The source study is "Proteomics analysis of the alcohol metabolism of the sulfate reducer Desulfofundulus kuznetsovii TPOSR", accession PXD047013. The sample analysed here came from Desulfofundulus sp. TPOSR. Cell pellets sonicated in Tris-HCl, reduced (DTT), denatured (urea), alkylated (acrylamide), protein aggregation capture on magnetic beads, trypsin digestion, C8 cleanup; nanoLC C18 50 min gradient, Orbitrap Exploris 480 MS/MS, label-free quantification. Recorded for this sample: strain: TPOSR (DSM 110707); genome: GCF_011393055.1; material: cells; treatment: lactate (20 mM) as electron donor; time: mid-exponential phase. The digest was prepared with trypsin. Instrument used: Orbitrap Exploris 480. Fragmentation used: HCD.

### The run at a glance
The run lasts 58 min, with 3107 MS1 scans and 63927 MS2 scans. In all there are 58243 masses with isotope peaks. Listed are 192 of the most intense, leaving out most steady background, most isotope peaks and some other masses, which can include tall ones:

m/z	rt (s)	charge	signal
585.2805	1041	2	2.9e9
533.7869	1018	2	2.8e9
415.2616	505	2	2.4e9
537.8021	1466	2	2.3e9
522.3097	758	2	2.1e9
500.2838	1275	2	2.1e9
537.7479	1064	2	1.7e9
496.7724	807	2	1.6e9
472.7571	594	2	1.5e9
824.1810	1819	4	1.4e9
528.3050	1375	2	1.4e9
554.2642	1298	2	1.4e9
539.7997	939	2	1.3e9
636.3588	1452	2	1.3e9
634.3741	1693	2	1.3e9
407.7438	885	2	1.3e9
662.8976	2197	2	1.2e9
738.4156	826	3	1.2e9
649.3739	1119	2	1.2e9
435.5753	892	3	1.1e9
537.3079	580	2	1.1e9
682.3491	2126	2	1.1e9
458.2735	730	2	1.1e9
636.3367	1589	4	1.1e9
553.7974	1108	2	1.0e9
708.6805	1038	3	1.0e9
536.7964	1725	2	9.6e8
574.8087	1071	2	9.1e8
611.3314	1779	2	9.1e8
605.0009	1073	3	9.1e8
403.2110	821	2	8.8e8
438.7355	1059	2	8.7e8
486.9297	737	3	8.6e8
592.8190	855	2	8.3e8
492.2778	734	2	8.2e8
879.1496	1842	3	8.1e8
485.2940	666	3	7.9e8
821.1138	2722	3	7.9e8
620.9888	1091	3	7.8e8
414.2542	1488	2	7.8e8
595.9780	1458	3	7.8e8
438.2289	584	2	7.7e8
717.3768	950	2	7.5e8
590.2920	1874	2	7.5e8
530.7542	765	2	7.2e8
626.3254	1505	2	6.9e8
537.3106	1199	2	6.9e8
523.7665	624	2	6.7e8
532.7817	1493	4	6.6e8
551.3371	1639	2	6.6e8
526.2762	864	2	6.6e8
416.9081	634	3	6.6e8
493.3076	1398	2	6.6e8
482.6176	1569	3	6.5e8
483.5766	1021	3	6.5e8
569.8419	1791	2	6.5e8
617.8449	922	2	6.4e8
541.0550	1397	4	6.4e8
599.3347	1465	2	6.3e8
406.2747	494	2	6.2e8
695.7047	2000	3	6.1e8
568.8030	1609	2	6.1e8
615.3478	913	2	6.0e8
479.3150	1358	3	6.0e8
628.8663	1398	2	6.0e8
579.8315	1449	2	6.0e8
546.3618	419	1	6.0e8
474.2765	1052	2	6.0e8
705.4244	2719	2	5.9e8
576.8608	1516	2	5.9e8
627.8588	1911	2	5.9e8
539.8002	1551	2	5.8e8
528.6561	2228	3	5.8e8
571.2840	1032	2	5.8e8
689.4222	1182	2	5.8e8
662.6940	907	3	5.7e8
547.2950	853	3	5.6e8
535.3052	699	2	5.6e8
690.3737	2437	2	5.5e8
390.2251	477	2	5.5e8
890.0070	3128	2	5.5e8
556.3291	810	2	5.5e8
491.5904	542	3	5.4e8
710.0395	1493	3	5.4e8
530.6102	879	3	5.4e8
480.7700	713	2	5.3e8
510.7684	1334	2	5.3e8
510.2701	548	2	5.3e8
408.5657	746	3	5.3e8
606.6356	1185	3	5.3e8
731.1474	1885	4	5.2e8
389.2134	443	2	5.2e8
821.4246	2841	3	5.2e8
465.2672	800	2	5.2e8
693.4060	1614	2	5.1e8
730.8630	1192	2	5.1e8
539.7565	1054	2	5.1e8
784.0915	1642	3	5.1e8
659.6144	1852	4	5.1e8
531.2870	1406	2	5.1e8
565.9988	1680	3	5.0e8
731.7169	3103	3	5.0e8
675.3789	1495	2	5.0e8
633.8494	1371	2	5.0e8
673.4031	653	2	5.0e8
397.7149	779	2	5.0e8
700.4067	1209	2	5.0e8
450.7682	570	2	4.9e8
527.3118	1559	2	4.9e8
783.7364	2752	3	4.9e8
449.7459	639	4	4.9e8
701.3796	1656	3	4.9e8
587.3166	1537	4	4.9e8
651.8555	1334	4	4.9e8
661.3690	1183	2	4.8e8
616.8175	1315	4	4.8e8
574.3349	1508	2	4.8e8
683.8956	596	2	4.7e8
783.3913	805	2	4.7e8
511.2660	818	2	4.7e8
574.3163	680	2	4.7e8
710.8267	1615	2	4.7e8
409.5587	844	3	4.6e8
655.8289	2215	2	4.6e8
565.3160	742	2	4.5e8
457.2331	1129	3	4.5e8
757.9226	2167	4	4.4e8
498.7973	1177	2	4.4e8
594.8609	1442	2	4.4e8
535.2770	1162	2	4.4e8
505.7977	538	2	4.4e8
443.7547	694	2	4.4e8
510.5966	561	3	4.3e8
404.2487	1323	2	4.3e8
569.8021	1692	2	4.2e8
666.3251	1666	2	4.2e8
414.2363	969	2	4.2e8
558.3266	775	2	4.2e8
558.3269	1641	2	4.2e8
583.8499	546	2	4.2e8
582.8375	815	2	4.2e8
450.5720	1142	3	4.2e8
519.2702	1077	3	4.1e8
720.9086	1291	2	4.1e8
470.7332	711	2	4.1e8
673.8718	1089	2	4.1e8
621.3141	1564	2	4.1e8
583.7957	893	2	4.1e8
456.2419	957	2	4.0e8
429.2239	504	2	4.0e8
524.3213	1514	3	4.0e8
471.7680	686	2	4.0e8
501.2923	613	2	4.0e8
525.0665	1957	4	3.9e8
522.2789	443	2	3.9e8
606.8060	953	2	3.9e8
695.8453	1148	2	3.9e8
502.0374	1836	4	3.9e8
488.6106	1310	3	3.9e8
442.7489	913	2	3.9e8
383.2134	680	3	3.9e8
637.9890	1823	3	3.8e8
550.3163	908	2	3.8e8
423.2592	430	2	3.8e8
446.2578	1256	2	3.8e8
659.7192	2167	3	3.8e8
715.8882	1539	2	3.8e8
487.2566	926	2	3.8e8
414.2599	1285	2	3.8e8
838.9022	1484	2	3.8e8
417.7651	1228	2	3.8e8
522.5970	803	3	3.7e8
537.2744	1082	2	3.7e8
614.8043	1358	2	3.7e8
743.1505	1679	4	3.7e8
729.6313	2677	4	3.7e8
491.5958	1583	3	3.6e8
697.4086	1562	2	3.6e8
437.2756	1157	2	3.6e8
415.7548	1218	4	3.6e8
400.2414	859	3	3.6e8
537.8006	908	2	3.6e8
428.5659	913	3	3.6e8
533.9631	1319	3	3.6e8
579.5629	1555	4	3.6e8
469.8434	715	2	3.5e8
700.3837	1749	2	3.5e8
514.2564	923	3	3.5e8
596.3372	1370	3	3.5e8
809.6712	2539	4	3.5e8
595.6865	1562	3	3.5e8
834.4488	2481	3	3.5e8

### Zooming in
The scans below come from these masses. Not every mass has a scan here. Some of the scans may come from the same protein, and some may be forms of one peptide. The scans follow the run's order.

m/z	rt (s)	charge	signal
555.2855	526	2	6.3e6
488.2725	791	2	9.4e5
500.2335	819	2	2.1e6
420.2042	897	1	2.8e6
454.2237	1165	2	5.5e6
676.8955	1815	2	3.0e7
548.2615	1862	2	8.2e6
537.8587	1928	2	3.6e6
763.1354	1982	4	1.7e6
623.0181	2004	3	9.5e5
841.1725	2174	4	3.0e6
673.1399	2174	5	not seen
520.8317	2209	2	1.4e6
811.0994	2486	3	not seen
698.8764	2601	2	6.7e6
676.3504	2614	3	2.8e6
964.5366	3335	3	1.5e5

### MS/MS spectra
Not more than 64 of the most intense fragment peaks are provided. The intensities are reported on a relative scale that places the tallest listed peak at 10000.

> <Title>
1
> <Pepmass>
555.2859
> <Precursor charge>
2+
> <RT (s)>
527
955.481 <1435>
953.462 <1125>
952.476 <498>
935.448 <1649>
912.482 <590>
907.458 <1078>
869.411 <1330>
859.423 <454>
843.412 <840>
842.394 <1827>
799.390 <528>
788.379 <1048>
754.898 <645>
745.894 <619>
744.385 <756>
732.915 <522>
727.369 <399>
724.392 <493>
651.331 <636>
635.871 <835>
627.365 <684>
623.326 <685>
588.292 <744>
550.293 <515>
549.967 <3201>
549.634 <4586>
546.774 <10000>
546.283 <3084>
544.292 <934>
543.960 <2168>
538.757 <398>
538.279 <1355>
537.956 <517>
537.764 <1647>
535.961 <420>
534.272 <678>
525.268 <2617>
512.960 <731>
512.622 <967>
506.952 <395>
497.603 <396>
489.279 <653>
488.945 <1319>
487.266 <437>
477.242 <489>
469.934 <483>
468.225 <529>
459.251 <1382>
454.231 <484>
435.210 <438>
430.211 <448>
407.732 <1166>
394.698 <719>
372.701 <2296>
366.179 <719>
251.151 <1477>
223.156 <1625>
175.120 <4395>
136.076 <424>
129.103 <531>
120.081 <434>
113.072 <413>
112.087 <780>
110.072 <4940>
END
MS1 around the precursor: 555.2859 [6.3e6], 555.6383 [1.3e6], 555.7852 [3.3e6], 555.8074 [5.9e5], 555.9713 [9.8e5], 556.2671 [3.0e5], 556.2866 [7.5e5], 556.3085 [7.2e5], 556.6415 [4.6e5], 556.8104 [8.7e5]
Assignments: 546.774 is parent-NH3++, 110.072 is imm. H, 175.120 is y(1)+, 546.283 is parent-H2O++, 372.701 is y(5)++, 842.394 is y(6)-NH3+, 935.448 is b(7)+, 223.156 is a(2)+, 251.151 is b(2)+, 955.481 is y(7)-NH3+, 459.251 is y(3)+, 907.458 is a(7)+, 788.379 is b(6)+, 112.087 is imm. R-NH3, 744.385 is y(5)+, 588.292 is y(4)+, 366.179 is b(3)+, 394.698 is b(6)++, 623.326 is a(5)+, 651.331 is b(5)+, 468.225 is b(7)++, 859.423 is y(6)+, 430.211 is y(6)++, 120.081 is imm. F, 727.369 is y(5)-NH3+
Sequence: HLDREHFR [confident]
Source protein: a variant or close relative of DNA replication and repair protein RadC (SAMN02745219_01495, A0A1M6FJS8, Desulfofundulus thermosubterraneus)

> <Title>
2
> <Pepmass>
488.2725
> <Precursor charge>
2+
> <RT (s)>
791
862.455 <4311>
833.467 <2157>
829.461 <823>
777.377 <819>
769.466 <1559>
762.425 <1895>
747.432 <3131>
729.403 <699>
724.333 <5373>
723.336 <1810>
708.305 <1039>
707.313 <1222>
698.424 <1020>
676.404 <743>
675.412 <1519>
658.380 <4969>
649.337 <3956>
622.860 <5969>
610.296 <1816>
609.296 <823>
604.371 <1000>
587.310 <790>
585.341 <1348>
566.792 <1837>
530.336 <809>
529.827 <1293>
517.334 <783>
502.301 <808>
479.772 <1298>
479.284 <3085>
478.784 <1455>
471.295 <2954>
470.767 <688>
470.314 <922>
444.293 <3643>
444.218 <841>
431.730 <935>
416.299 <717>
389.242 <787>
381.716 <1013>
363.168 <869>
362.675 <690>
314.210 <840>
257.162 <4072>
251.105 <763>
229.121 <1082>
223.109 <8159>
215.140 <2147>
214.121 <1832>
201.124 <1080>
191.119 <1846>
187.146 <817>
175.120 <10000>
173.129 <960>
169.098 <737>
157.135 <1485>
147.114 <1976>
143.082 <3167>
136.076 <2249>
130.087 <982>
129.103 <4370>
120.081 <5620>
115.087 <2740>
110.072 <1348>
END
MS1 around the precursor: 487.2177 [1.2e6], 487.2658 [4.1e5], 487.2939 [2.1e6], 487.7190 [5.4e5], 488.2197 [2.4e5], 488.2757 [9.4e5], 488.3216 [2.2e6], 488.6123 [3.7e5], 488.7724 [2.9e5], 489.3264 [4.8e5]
Assignments: no ion series assigned
Sequence: no reliable match

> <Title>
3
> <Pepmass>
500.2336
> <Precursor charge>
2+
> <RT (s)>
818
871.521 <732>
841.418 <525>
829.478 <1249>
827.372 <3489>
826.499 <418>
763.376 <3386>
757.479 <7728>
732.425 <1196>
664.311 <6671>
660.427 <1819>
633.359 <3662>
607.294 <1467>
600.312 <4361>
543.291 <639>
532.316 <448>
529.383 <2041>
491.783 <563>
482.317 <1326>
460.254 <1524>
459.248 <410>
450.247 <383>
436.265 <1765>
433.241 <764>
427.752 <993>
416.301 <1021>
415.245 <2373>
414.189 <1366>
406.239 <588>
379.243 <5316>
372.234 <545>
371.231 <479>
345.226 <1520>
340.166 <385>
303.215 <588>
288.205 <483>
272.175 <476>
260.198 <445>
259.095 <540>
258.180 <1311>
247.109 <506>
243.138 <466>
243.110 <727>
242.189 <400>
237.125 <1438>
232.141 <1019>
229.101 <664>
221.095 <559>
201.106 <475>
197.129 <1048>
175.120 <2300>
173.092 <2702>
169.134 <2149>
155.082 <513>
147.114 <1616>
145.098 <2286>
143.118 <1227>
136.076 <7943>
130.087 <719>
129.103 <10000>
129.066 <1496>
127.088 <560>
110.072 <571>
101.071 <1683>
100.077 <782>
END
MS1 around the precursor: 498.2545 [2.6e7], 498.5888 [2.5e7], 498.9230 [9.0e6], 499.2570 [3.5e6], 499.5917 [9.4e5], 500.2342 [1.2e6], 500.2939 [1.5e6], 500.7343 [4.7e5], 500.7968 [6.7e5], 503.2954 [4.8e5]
Assignments: 136.076 is imm. Y, 664.311 is y(6)+, 600.312 is y(6)-CH4SO+, 827.372 is y(7)+, 763.376 is y(7)-CH4SO+, 173.092 is b(2)+, 175.120 is y(1)+, 145.098 is a(2)+, 460.254 is y(4)+, 345.226 is y(3)+, 607.294 is y(5)+, 414.189 is y(7)++, 232.141 is y(2)+, 543.291 is y(5)-CH4SO+, 155.082 is b(2)-H2O+
Sequence: ATYGM(+15.99)DIGR [confident]
Source protein: Nucleoside diphosphate kinase (ndk, A0A1M6DXY8, Desulfofundulus thermosubterraneus)

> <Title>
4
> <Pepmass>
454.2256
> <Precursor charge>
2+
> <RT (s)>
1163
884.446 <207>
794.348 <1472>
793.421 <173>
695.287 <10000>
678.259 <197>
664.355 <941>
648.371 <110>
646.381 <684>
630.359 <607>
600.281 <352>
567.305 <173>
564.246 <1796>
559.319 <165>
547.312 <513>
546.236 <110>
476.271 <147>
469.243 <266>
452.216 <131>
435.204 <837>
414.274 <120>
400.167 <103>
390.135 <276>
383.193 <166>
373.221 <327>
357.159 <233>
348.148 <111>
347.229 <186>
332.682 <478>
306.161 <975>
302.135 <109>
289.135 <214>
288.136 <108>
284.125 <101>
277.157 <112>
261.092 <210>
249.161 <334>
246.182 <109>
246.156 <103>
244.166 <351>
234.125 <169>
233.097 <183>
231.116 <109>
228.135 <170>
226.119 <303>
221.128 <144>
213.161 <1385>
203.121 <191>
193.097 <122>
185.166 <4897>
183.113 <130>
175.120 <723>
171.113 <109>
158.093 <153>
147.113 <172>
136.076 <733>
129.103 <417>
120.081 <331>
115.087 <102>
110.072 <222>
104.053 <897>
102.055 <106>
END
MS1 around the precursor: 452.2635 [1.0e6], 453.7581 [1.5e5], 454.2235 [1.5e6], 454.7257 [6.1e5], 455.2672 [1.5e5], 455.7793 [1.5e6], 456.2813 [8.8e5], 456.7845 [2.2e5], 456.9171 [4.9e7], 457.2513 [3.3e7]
Assignments: 695.287 is y(5)+, 185.166 is a(2)+, 564.246 is y(4)+, 213.161 is b(2)+, 306.161 is y(2)+, 104.053 is imm. M, 435.204 is y(3)+, 175.120 is y(1)+, 390.135 is MEE internal, 289.135 is y(2)-NH3+, 261.092 is ME internal, 678.259 is y(5)-NH3+, 203.121 is VM-CO internal, 233.097 is ME-CO internal, 158.093 is y(1)-NH3+, 348.148 is y(5)++, 546.236 is y(4)-H2O+, 231.116 is VM internal, 102.055 is imm. E
Sequence: LVMEEMR [confident]
Source protein: DNA replication and repair protein RadC (SAMN02745219_01495, A0A1M6FJS8, Desulfofundulus thermosubterraneus)

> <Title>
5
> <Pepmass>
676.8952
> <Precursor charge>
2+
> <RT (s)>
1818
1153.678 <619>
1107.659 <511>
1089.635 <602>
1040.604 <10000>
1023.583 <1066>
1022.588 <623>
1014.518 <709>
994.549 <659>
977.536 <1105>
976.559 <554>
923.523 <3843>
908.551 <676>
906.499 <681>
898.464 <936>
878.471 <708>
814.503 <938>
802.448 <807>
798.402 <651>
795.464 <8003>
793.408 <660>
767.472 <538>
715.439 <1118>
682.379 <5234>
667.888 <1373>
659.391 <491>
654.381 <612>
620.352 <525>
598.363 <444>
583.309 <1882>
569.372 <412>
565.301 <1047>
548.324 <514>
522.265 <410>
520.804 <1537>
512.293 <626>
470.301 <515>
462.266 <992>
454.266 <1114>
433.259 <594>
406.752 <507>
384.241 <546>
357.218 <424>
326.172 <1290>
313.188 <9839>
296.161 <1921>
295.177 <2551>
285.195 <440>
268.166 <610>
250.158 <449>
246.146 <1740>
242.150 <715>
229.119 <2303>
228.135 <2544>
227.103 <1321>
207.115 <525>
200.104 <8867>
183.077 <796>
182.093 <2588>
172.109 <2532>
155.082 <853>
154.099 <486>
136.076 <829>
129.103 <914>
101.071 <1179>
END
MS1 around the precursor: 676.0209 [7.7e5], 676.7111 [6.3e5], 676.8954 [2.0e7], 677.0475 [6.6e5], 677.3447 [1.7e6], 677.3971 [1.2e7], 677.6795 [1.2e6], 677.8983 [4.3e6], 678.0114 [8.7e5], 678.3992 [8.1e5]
Assignments: 1040.604 is y(9)+, 313.188 is b(3)+, 200.104 is b(2)+, 182.093 is b(2)-H2O+, 295.177 is b(3)-H2O+, 228.135 is y(2)-H2O+, 172.109 is a(2)+, 229.119 is y(2)-NH3+, 296.161 is b(3)-NH3+, 246.146 is y(2)+, 520.804 is y(9)++, 667.888 is parent-H2O++, 227.103 is PE internal, 101.071 is a(1)+, 1023.583 is y(9)-NH3+, 814.503 is y(7)+, 183.077 is b(2)-NH3+, 512.293 is y(9)-NH3++, 1022.588 is y(9)-H2O+, 1153.678 is y(10)+, 1089.635 is b(10)-H2O+, 470.301 is IKEV internal, 285.195 is a(3)+
Sequence: QAIPEIKEVVQV [fairly confident]
Source protein: NifU family protein (GFC01_09745, A0A6N7ISP7, Desulfofundulus thermobenzoicus)

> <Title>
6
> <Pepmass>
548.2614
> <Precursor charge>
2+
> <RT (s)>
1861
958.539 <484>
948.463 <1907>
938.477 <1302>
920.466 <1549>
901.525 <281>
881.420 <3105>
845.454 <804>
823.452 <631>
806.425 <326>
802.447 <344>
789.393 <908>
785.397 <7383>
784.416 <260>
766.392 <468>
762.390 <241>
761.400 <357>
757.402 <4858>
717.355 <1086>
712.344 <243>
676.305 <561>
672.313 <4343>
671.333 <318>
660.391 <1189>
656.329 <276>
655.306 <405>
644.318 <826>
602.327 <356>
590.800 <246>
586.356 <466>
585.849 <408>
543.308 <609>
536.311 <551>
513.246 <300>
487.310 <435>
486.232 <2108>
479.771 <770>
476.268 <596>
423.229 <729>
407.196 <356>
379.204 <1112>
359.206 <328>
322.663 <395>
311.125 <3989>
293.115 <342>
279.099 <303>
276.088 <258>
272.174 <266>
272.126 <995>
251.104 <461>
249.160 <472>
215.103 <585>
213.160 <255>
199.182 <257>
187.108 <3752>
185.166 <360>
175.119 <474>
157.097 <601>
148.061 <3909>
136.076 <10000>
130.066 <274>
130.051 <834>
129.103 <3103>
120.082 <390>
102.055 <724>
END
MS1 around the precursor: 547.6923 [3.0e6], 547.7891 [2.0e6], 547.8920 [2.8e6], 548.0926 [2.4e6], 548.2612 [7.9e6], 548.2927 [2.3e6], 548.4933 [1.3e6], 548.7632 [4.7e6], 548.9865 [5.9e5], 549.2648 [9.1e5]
Assignments: 136.076 is imm. Y, 785.397 is b(6)+, 757.402 is a(6)+, 672.313 is b(5)+, 311.125 is y(2)+, 148.061 is y(1)+, 187.108 is a(2)+, 881.420 is y(6)+, 486.232 is b(4)+, 948.463 is b(7)+, 920.466 is a(7)+, 130.051 is y(1)-H2O+, 644.318 is a(5)+, 102.055 is imm. E, 215.103 is b(2)+, 766.392 is y(5)+, 293.115 is y(2)-H2O+
Sequence: DVDRWIYE [confident]
Source protein: Nucleoside diphosphate kinase (ndk, A0A1M6DXY8, Desulfofundulus thermosubterraneus)
Probably co-isolated: RPDGSYIKFDENAAVIIKDDKSPR (5+), giving 175.119 is y(1)+, 272.174 is y(2)+, 359.206 is y(3)+, 513.246 is b(5)+, 602.327 is y(5)+, 676.305 is b(6)+, 717.355 is y(6)+, 789.393 is b(7)+, 845.454 is y(7)+, 958.539 is y(8)+

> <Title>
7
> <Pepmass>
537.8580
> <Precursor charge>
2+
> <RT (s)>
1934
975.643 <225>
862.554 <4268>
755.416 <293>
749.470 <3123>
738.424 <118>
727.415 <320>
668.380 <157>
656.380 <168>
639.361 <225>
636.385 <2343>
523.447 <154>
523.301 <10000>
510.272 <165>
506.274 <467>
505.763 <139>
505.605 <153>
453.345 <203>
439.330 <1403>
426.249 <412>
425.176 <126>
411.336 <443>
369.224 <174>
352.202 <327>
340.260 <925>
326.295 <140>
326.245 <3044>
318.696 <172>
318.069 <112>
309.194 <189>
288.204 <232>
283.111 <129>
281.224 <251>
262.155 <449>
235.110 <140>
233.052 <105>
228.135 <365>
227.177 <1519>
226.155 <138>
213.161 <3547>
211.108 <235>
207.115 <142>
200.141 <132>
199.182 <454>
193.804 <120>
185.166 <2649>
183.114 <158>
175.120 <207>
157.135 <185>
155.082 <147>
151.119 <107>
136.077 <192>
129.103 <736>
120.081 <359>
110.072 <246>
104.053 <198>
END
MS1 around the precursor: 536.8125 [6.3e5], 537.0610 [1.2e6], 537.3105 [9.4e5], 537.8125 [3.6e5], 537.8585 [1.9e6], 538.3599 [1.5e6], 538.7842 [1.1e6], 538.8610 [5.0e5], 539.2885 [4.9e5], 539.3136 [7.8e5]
Assignments: no ion series assigned
Sequence: no reliable match

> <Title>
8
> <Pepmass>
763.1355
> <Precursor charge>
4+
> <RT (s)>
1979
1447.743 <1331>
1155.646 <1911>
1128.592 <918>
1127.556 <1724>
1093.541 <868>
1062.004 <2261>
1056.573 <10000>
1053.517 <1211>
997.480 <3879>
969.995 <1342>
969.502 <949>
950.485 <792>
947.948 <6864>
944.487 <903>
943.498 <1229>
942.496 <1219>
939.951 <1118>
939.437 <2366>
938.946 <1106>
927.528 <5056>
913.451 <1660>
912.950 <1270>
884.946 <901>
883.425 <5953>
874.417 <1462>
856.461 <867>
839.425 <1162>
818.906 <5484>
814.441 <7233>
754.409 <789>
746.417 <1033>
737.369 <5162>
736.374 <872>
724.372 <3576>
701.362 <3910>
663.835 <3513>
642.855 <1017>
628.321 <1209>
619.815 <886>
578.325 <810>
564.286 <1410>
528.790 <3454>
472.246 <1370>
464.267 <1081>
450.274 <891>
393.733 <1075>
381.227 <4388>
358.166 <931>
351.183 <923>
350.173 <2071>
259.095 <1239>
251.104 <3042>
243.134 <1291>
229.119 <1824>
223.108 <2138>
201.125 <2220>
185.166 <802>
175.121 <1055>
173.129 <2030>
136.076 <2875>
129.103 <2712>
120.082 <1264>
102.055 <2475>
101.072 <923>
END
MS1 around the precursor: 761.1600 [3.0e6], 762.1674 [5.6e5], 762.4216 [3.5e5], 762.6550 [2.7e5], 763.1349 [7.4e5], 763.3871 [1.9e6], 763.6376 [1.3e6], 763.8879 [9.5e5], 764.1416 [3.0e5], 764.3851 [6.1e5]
Assignments: 1056.573 is y(10)+, 947.948 is b(16)++, 701.362 is y(7)+, 528.790 is y(10)++, 102.055 is imm. E, 939.437 is b(16)-NH3++, 472.246 is y(9)++, 120.082 is imm. F, 943.498 is y(9)+, 938.946 is b(16)-H2O++, 175.121 is y(1)+, 351.183 is y(7)++
Sequence: FVAMHHPFTSPREEDLPLLESDPAGVR with an M+2 precursor [tentative]
Source protein: a variant or close relative of Aspartate--tRNA(Asp/Asn) ligase (aspS, A0A1M6IE55, Desulfofundulus thermosubterraneus), if the peptide is right

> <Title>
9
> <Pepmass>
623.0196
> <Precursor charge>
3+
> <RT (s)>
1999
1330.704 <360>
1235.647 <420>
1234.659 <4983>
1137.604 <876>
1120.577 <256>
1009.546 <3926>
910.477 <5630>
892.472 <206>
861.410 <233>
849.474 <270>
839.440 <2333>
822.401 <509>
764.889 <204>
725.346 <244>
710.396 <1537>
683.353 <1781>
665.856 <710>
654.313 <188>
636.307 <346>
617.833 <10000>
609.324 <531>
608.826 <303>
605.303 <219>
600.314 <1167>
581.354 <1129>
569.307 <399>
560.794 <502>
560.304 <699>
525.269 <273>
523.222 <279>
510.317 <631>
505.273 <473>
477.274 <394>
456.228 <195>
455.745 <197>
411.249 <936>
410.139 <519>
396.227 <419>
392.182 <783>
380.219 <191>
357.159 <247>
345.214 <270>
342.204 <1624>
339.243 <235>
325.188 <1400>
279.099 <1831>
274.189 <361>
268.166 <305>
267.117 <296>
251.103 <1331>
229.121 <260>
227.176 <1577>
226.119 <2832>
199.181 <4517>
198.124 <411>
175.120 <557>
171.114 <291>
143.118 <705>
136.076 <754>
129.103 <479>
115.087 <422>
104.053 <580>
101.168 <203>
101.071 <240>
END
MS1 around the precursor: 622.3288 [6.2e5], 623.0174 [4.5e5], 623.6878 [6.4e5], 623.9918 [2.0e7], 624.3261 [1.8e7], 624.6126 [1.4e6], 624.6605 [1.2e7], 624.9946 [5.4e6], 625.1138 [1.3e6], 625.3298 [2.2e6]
Assignments: 325.188 is b(4)+, 665.856 is y(12)++, 143.118 is a(2)+, 129.103 is y(1)-H2O+, 1330.704 is y(12)+, 171.114 is b(2)+, 345.214 is y(3)+, 101.071 is imm. Q
Sequence: AVGPLVPFLKEAGQDPTK [tentative]
Source protein: Cof subfamily of IIB subfamily of haloacid dehalogenase superfamily/HAD-superfamily hydrolase, subfamily IIB (SAMN02745219_00581, A0A1M6C419, Desulfofundulus thermosubterraneus), if the peptide is right
Probably co-isolated: LLDYMPQVAEEAVHVR (3+), giving 175.120 is y(1)+, 227.176 is b(2)+, 274.189 is y(2)+, 342.204 is b(3)+, 411.249 is y(3)+, 510.317 is y(4)+, 581.354 is y(5)+, 636.307 is b(5)+, 710.396 is y(6)+, 839.440 is y(7)+, 910.477 is y(8)+, 1009.546 is y(9)+, 1137.604 is y(10)+, 1234.659 is y(11)+

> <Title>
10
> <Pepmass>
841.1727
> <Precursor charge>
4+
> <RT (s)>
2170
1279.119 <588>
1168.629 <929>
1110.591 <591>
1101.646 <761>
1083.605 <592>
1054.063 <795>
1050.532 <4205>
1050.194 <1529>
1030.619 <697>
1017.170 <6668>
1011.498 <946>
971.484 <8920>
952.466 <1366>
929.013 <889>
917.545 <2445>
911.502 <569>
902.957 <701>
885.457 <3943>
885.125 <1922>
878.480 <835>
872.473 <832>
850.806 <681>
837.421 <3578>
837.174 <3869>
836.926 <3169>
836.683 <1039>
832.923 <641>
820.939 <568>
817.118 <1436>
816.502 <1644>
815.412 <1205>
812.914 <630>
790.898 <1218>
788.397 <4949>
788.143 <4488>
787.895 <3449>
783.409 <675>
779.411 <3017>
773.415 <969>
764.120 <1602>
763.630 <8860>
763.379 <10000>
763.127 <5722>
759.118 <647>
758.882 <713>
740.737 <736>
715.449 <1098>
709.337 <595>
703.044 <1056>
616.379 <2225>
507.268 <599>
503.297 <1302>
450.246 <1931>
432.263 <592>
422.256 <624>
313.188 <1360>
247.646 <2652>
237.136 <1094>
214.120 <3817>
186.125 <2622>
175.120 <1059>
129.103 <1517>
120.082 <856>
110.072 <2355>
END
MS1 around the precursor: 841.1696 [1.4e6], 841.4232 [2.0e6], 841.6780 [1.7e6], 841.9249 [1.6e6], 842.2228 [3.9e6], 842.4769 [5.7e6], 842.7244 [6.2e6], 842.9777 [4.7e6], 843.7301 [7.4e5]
Assignments: 763.379 is y(27)++++ 13C, 971.484 is y(26)+++, 763.630 is y(27)++++ 13C2, 1017.170 is y(27)+++, 763.127 is y(27)++++, 788.397 is y(28)++++ 13C2, 788.143 is y(28)++++ 13C, 1050.532 is y(28)+++ 13C, 885.457 is y(23)+++ 13C, 837.174 is parent-NH3++++ 13C, 214.120 is b(2)+, 837.421 is parent-NH3++++ 13C2, 787.895 is y(28)++++, 836.926 is parent-NH3++++, 247.646 is y(3)++, 186.125 is a(2)+, 110.072 is imm. H, 450.246 is b(4)+, 885.125 is y(23)+++, 1050.194 is y(28)+++, 952.466 is y(25)+++, 313.188 is b(3)+, 175.120 is y(1)+, 836.683 is parent-H2O++++, 120.082 is imm. F, 902.957 is b(18)++, 422.256 is a(4)+, 507.268 is b(5)+, 709.337 is b(7)+
Sequence: NVVHGSDSPASAGREINLFFSPEELVDYRR [fairly confident]
Source protein: Nucleoside diphosphate kinase (ndk, A0A1M6DXY8, Desulfofundulus thermosubterraneus)

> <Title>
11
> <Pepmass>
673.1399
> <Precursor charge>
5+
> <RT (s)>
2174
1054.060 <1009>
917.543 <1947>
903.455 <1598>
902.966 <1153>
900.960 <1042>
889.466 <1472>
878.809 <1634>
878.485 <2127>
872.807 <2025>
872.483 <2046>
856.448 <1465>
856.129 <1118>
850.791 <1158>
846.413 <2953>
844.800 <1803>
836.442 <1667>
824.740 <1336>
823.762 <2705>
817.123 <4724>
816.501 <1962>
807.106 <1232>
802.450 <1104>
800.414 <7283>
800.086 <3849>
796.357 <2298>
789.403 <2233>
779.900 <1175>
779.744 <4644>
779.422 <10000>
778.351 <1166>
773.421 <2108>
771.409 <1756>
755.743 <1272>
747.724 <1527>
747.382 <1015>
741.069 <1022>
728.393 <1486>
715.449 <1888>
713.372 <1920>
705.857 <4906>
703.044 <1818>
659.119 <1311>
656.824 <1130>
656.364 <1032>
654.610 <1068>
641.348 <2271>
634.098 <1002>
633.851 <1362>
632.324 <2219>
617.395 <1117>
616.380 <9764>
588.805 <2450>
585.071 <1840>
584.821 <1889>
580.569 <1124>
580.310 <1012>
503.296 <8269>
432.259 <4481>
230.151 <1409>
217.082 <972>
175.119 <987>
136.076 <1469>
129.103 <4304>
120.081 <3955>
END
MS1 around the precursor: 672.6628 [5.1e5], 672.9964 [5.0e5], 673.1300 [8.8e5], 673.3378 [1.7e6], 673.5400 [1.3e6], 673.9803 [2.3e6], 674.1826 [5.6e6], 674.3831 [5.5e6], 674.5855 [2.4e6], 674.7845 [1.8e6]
Assignments: 800.414 is y(20)+++ 13C, 705.857 is y(11)++, 120.081 is imm. F, 800.086 is y(20)+++, 846.413 is b(17)++, 823.762 is y(21)+++, 588.805 is y(9)++, 796.357 is b(8)+, 789.403 is b(16)++, 632.324 is y(10)++, 728.393 is y(17)+++, 136.076 is imm. Y, 778.351 is b(8)-H2O+, 902.966 is b(18)++, 747.382 is y(18)+++, 175.119 is y(1)+
Sequence: NVVHGSDSPASAGREINLFFSPEELVDYRR [fairly confident]
Source protein: Nucleoside diphosphate kinase (ndk, A0A1M6DXY8, Desulfofundulus thermosubterraneus)

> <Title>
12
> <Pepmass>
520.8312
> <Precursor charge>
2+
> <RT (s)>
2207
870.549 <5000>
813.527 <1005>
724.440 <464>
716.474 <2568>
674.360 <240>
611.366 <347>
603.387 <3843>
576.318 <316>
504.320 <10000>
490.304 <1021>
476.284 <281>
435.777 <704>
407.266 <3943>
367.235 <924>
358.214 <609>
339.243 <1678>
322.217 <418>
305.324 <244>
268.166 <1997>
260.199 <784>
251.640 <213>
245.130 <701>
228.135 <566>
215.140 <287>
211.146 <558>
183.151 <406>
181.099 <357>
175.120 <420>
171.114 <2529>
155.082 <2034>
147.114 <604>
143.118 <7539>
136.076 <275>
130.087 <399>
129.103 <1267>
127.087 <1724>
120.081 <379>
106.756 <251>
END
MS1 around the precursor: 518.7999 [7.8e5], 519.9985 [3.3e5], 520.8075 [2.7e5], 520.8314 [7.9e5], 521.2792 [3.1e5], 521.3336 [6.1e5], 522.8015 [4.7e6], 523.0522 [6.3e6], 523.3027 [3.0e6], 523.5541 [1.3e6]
Assignments: 504.320 is y(4)+, 143.118 is a(2)+, 870.549 is y(8)+, 407.266 is y(3)+, 603.387 is y(5)+, 716.474 is y(6)+, 171.114 is b(2)+, 155.082 is GP internal, 268.166 is GPL internal, 127.087 is GP-CO internal, 129.103 is y(1)-H2O+, 813.527 is y(7)+, 367.235 is VGPL internal, 260.199 is y(2)+, 435.777 is y(8)++, 245.130 is PF internal, 358.214 is PFL internal, 147.114 is y(1)+, 228.135 is b(3)+, 211.146 is PL internal, 183.151 is PL-CO internal, 130.087 is y(1)-NH3+, 120.081 is imm. F
Sequence: AVGPLVPFLK [confident]
Source protein: Cof subfamily of IIB subfamily of haloacid dehalogenase superfamily/HAD-superfamily hydrolase, subfamily IIB (SAMN02745219_00581, A0A1M6C419, Desulfofundulus thermosubterraneus)

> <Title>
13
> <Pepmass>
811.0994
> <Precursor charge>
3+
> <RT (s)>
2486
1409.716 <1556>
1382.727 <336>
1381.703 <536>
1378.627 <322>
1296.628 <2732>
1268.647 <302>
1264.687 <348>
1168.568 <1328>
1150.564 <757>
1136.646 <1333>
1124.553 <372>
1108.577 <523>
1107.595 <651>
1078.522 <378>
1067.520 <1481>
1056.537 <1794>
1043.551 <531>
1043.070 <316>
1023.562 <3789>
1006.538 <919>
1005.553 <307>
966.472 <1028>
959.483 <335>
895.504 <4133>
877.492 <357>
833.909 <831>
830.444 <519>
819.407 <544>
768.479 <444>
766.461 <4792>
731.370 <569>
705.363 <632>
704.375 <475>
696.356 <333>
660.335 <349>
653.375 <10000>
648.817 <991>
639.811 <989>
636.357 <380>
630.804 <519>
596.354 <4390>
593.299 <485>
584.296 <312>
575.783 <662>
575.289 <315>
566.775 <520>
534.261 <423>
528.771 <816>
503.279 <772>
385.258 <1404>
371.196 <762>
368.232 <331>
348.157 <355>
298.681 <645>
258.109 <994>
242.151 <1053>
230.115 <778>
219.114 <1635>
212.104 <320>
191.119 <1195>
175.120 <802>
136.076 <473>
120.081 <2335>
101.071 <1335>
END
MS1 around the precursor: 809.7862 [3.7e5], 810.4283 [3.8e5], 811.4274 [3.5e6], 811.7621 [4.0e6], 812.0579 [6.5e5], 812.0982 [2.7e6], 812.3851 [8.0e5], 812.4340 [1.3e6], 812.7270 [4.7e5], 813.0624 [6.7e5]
Assignments: 653.375 is y(6)+, 766.461 is y(7)+, 596.354 is y(5)+, 120.081 is imm. F, 219.114 is b(2)+, 385.258 is y(3)+, 191.119 is a(2)+, 175.120 is y(1)+, 298.681 is y(5)++, 877.492 is y(15)++, 348.157 is b(3)+, 368.232 is y(3)-NH3+
Sequence: FAETVQ(+0.98)EM(+15.99)VNELKKLGPNPLR with an M+1 precursor [tentative] / FAETVQEM(+15.99)VN(+0.98)ELKKLGPNPLR with an M+1 precursor [doubtful] / FAETVQEM(+15.99)VNELKKLGPNPLR with an M+2 precursor [doubtful]
A deamidated peptide is hard to tell from a heavier isotope of the unmodified one.
Source protein: F420-non-reducing hydrogenase iron-sulfur subunit (SAMN02745219_00996, A0A1M6DTT7, Desulfofundulus thermosubterraneus)

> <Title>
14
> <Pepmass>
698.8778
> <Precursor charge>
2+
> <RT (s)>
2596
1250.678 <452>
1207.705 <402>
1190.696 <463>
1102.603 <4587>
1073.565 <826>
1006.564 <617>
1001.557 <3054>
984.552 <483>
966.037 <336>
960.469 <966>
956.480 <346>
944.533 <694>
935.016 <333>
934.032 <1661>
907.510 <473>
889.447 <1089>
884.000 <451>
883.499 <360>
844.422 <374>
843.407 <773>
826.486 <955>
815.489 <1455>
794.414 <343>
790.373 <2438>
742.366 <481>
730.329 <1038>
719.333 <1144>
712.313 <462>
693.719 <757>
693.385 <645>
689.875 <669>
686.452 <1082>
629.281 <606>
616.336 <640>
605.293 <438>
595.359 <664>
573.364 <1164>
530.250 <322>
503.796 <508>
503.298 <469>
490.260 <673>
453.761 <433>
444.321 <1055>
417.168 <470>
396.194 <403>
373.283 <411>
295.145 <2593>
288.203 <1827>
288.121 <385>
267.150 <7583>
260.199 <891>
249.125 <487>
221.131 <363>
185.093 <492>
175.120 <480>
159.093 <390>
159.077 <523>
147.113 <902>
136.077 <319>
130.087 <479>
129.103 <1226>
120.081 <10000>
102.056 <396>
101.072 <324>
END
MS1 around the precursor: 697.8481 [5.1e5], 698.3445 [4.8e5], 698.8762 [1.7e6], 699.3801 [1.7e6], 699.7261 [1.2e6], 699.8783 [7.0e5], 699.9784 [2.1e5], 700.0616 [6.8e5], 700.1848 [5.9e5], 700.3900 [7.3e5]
Assignments: 120.081 is imm. F, 267.150 is a(2)+, 1102.603 is y(10)+, 1001.557 is y(9)+, 295.145 is b(2)+, 815.489 is y(7)+, 129.103 is y(1)-H2O+, 573.364 is y(5)+, 686.452 is y(6)+, 444.321 is y(4)+, 147.113 is y(1)+, 260.199 is y(2)+, 944.533 is y(8)+, 689.875 is parent-H2O++, 616.336 is y(11)-H2O++, 159.077 is TG internal, 249.125 is FT internal, 130.087 is y(1)-NH3+, 373.283 is y(3)+, 396.194 is b(3)+, 102.056 is imm. E, 288.121 is TGE internal, 221.131 is FT-CO internal
Sequence: FFTGEEIEAILK [confident]
Source protein: Aspartate--tRNA(Asp/Asn) ligase (aspS, A0A1M6IE55, Desulfofundulus thermosubterraneus)
Probably co-isolated: QTTNPIRLVLAVANDSDIR (3+), giving 175.120 is y(1)+, 288.203 is y(2)+, 605.293 is y(5)+, 719.333 is y(6)+, 790.373 is y(7)+, 889.447 is y(8)+, 1073.565 is y(10)+

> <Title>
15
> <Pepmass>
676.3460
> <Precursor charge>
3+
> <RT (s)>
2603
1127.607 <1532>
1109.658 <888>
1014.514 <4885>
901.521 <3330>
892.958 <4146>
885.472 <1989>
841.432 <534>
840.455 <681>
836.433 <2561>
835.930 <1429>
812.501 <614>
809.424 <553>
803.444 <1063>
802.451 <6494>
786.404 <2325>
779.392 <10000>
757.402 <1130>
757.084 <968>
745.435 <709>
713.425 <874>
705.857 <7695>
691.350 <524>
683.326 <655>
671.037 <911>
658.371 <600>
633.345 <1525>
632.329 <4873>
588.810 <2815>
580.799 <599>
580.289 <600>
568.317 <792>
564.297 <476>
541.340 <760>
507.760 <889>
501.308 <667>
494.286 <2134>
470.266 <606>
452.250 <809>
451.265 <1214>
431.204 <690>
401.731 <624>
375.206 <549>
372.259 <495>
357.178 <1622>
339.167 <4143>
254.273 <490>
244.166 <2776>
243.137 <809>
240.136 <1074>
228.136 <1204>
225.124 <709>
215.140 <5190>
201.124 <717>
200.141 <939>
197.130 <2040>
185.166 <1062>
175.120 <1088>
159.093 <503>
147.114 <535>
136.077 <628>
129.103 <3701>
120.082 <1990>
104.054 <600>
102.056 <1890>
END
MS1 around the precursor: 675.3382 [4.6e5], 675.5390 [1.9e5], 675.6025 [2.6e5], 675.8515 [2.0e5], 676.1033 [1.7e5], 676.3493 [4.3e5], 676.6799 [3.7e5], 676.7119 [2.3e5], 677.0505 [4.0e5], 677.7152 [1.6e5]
Relative to scan 11, this peptide measures about 1334.65 Da lighter. Shared peaks include scan 11's y(1)+, y(9)++, y(10)++ and y(11)++.
Assignments: 779.392 is y(12)++, 705.857 is y(11)++, 215.140 is a(2)+, 632.329 is y(10)++, 892.958 is y(14)++, 339.167 is b(3)-H2O+, 588.810 is y(9)++, 836.433 is y(13)++ 13C, 494.286 is y(3)+, 120.082 is imm. F, 102.056 is a(1)+, 357.178 is b(3)+, 835.930 is y(13)++, 228.136 is IN internal, 175.120 is y(1)+, 803.444 is y(6)-H2O+, 200.141 is IN-CO internal, 243.137 is b(2)+, 452.250 is b(4)-H2O+, 225.124 is b(2)-H2O+, 683.326 is PEELVD internal, 136.077 is imm. Y, 470.266 is b(4)+, 580.289 is y(9)-NH3++, 375.206 is NLF internal, 691.350 is y(5)-NH3+
Sequence: EINLFFSPEELVDYRR [confident]
Source protein: Nucleoside diphosphate kinase (ndk, A0A1M6DXY8, Desulfofundulus thermosubterraneus)

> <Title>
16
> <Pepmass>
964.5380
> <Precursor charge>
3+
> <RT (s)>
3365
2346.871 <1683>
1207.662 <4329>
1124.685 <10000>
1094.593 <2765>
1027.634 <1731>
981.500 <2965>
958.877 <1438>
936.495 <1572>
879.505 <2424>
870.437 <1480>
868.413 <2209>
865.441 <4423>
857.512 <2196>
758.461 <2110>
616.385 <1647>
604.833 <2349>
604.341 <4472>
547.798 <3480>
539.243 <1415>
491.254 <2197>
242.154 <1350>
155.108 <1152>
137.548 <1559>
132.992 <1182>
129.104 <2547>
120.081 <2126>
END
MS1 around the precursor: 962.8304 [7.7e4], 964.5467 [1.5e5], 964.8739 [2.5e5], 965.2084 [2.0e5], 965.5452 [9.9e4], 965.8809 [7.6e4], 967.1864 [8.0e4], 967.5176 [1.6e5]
Assignments: 1124.685 is y(12)+, 604.341 is b(11)++, 1207.662 is b(11)+, 547.798 is b(10)++, 981.500 is b(9)+, 1094.593 is b(10)+, 868.413 is b(8)+, 491.254 is b(9)++, 857.512 is y(9)+, 120.081 is imm. F, 758.461 is y(8)+, 1027.634 is y(11)+, 616.385 is y(6)+, 958.877 is parent-NH3+++
Sequence: RLEAEPGDLLLFVADQPAVVAASLGALR [fairly confident]
Source protein: Aspartate--tRNA(Asp/Asn) ligase (aspS, A0A1M6IE55, Desulfofundulus thermosubterraneus)

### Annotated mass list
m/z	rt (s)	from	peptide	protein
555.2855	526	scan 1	HLDREHFR	a variant or close relative of DNA replication and repair protein RadC (A0A1M6FJS8)
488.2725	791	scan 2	unknown	-
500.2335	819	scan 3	ATYGM(+15.99)DIGR	ndk
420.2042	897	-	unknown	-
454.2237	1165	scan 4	LVMEEMR	DNA replication and repair protein RadC (A0A1M6FJS8)
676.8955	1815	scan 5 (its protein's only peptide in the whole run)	QAIPEIKEVVQV	NifU family protein (A0A6N7ISP7) (rests on one peptide)
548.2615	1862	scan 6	DVDRWIYE	ndk
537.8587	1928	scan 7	unknown	-
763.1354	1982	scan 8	FVAMHHPFTSPREEDLPLLESDPAGVR with an M+2 precursor (only a guess)	a variant or close relative of aspS, if the peptide is right
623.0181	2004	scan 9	AVGPLVPFLKEAGQDPTK (uncertain)	Cof subfamily of IIB subfamily of haloacid dehalogenase superfamily/HAD-superfamily hydrolase, subfamily IIB (A0A1M6C419), if the peptide is right
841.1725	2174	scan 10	NVVHGSDSPASAGREINLFFSPEELVDYRR	ndk
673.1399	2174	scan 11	NVVHGSDSPASAGREINLFFSPEELVDYRR	ndk
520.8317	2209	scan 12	AVGPLVPFLK	Cof subfamily of IIB subfamily of haloacid dehalogenase superfamily/HAD-superfamily hydrolase, subfamily IIB (A0A1M6C419)
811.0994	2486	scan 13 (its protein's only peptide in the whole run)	FAETVQ(+0.98)EM(+15.99)VNELKKLGPNPLR with an M+1 precursor (uncertain)	F420-non-reducing hydrogenase iron-sulfur subunit (A0A1M6DTT7) (rests on one peptide)
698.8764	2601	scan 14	FFTGEEIEAILK	aspS
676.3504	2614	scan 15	EINLFFSPEELVDYRR	ndk
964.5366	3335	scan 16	RLEAEPGDLLLFVADQPAVVAASLGALR	aspS

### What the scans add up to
- Scans 1 and 4: 2 peptides of DNA replication and repair protein RadC (SAMN02745219_01495, A0A1M6FJS8, Desulfofundulus thermosubterraneus) or of its close relatives.
- Scans 3, 6, 10, 11 and 15: 4 peptides of Nucleoside diphosphate kinase (ndk, A0A1M6DXY8, Desulfofundulus thermosubterraneus). These scans cover residues 103-149 of its 149 residues.
- Scans 14 and 16: 2 peptides of Aspartate--tRNA(Asp/Asn) ligase (aspS, A0A1M6IE55, Desulfofundulus thermosubterraneus). These scans cover residues 377-416 of its 599 residues. Scan 8 may belong here too.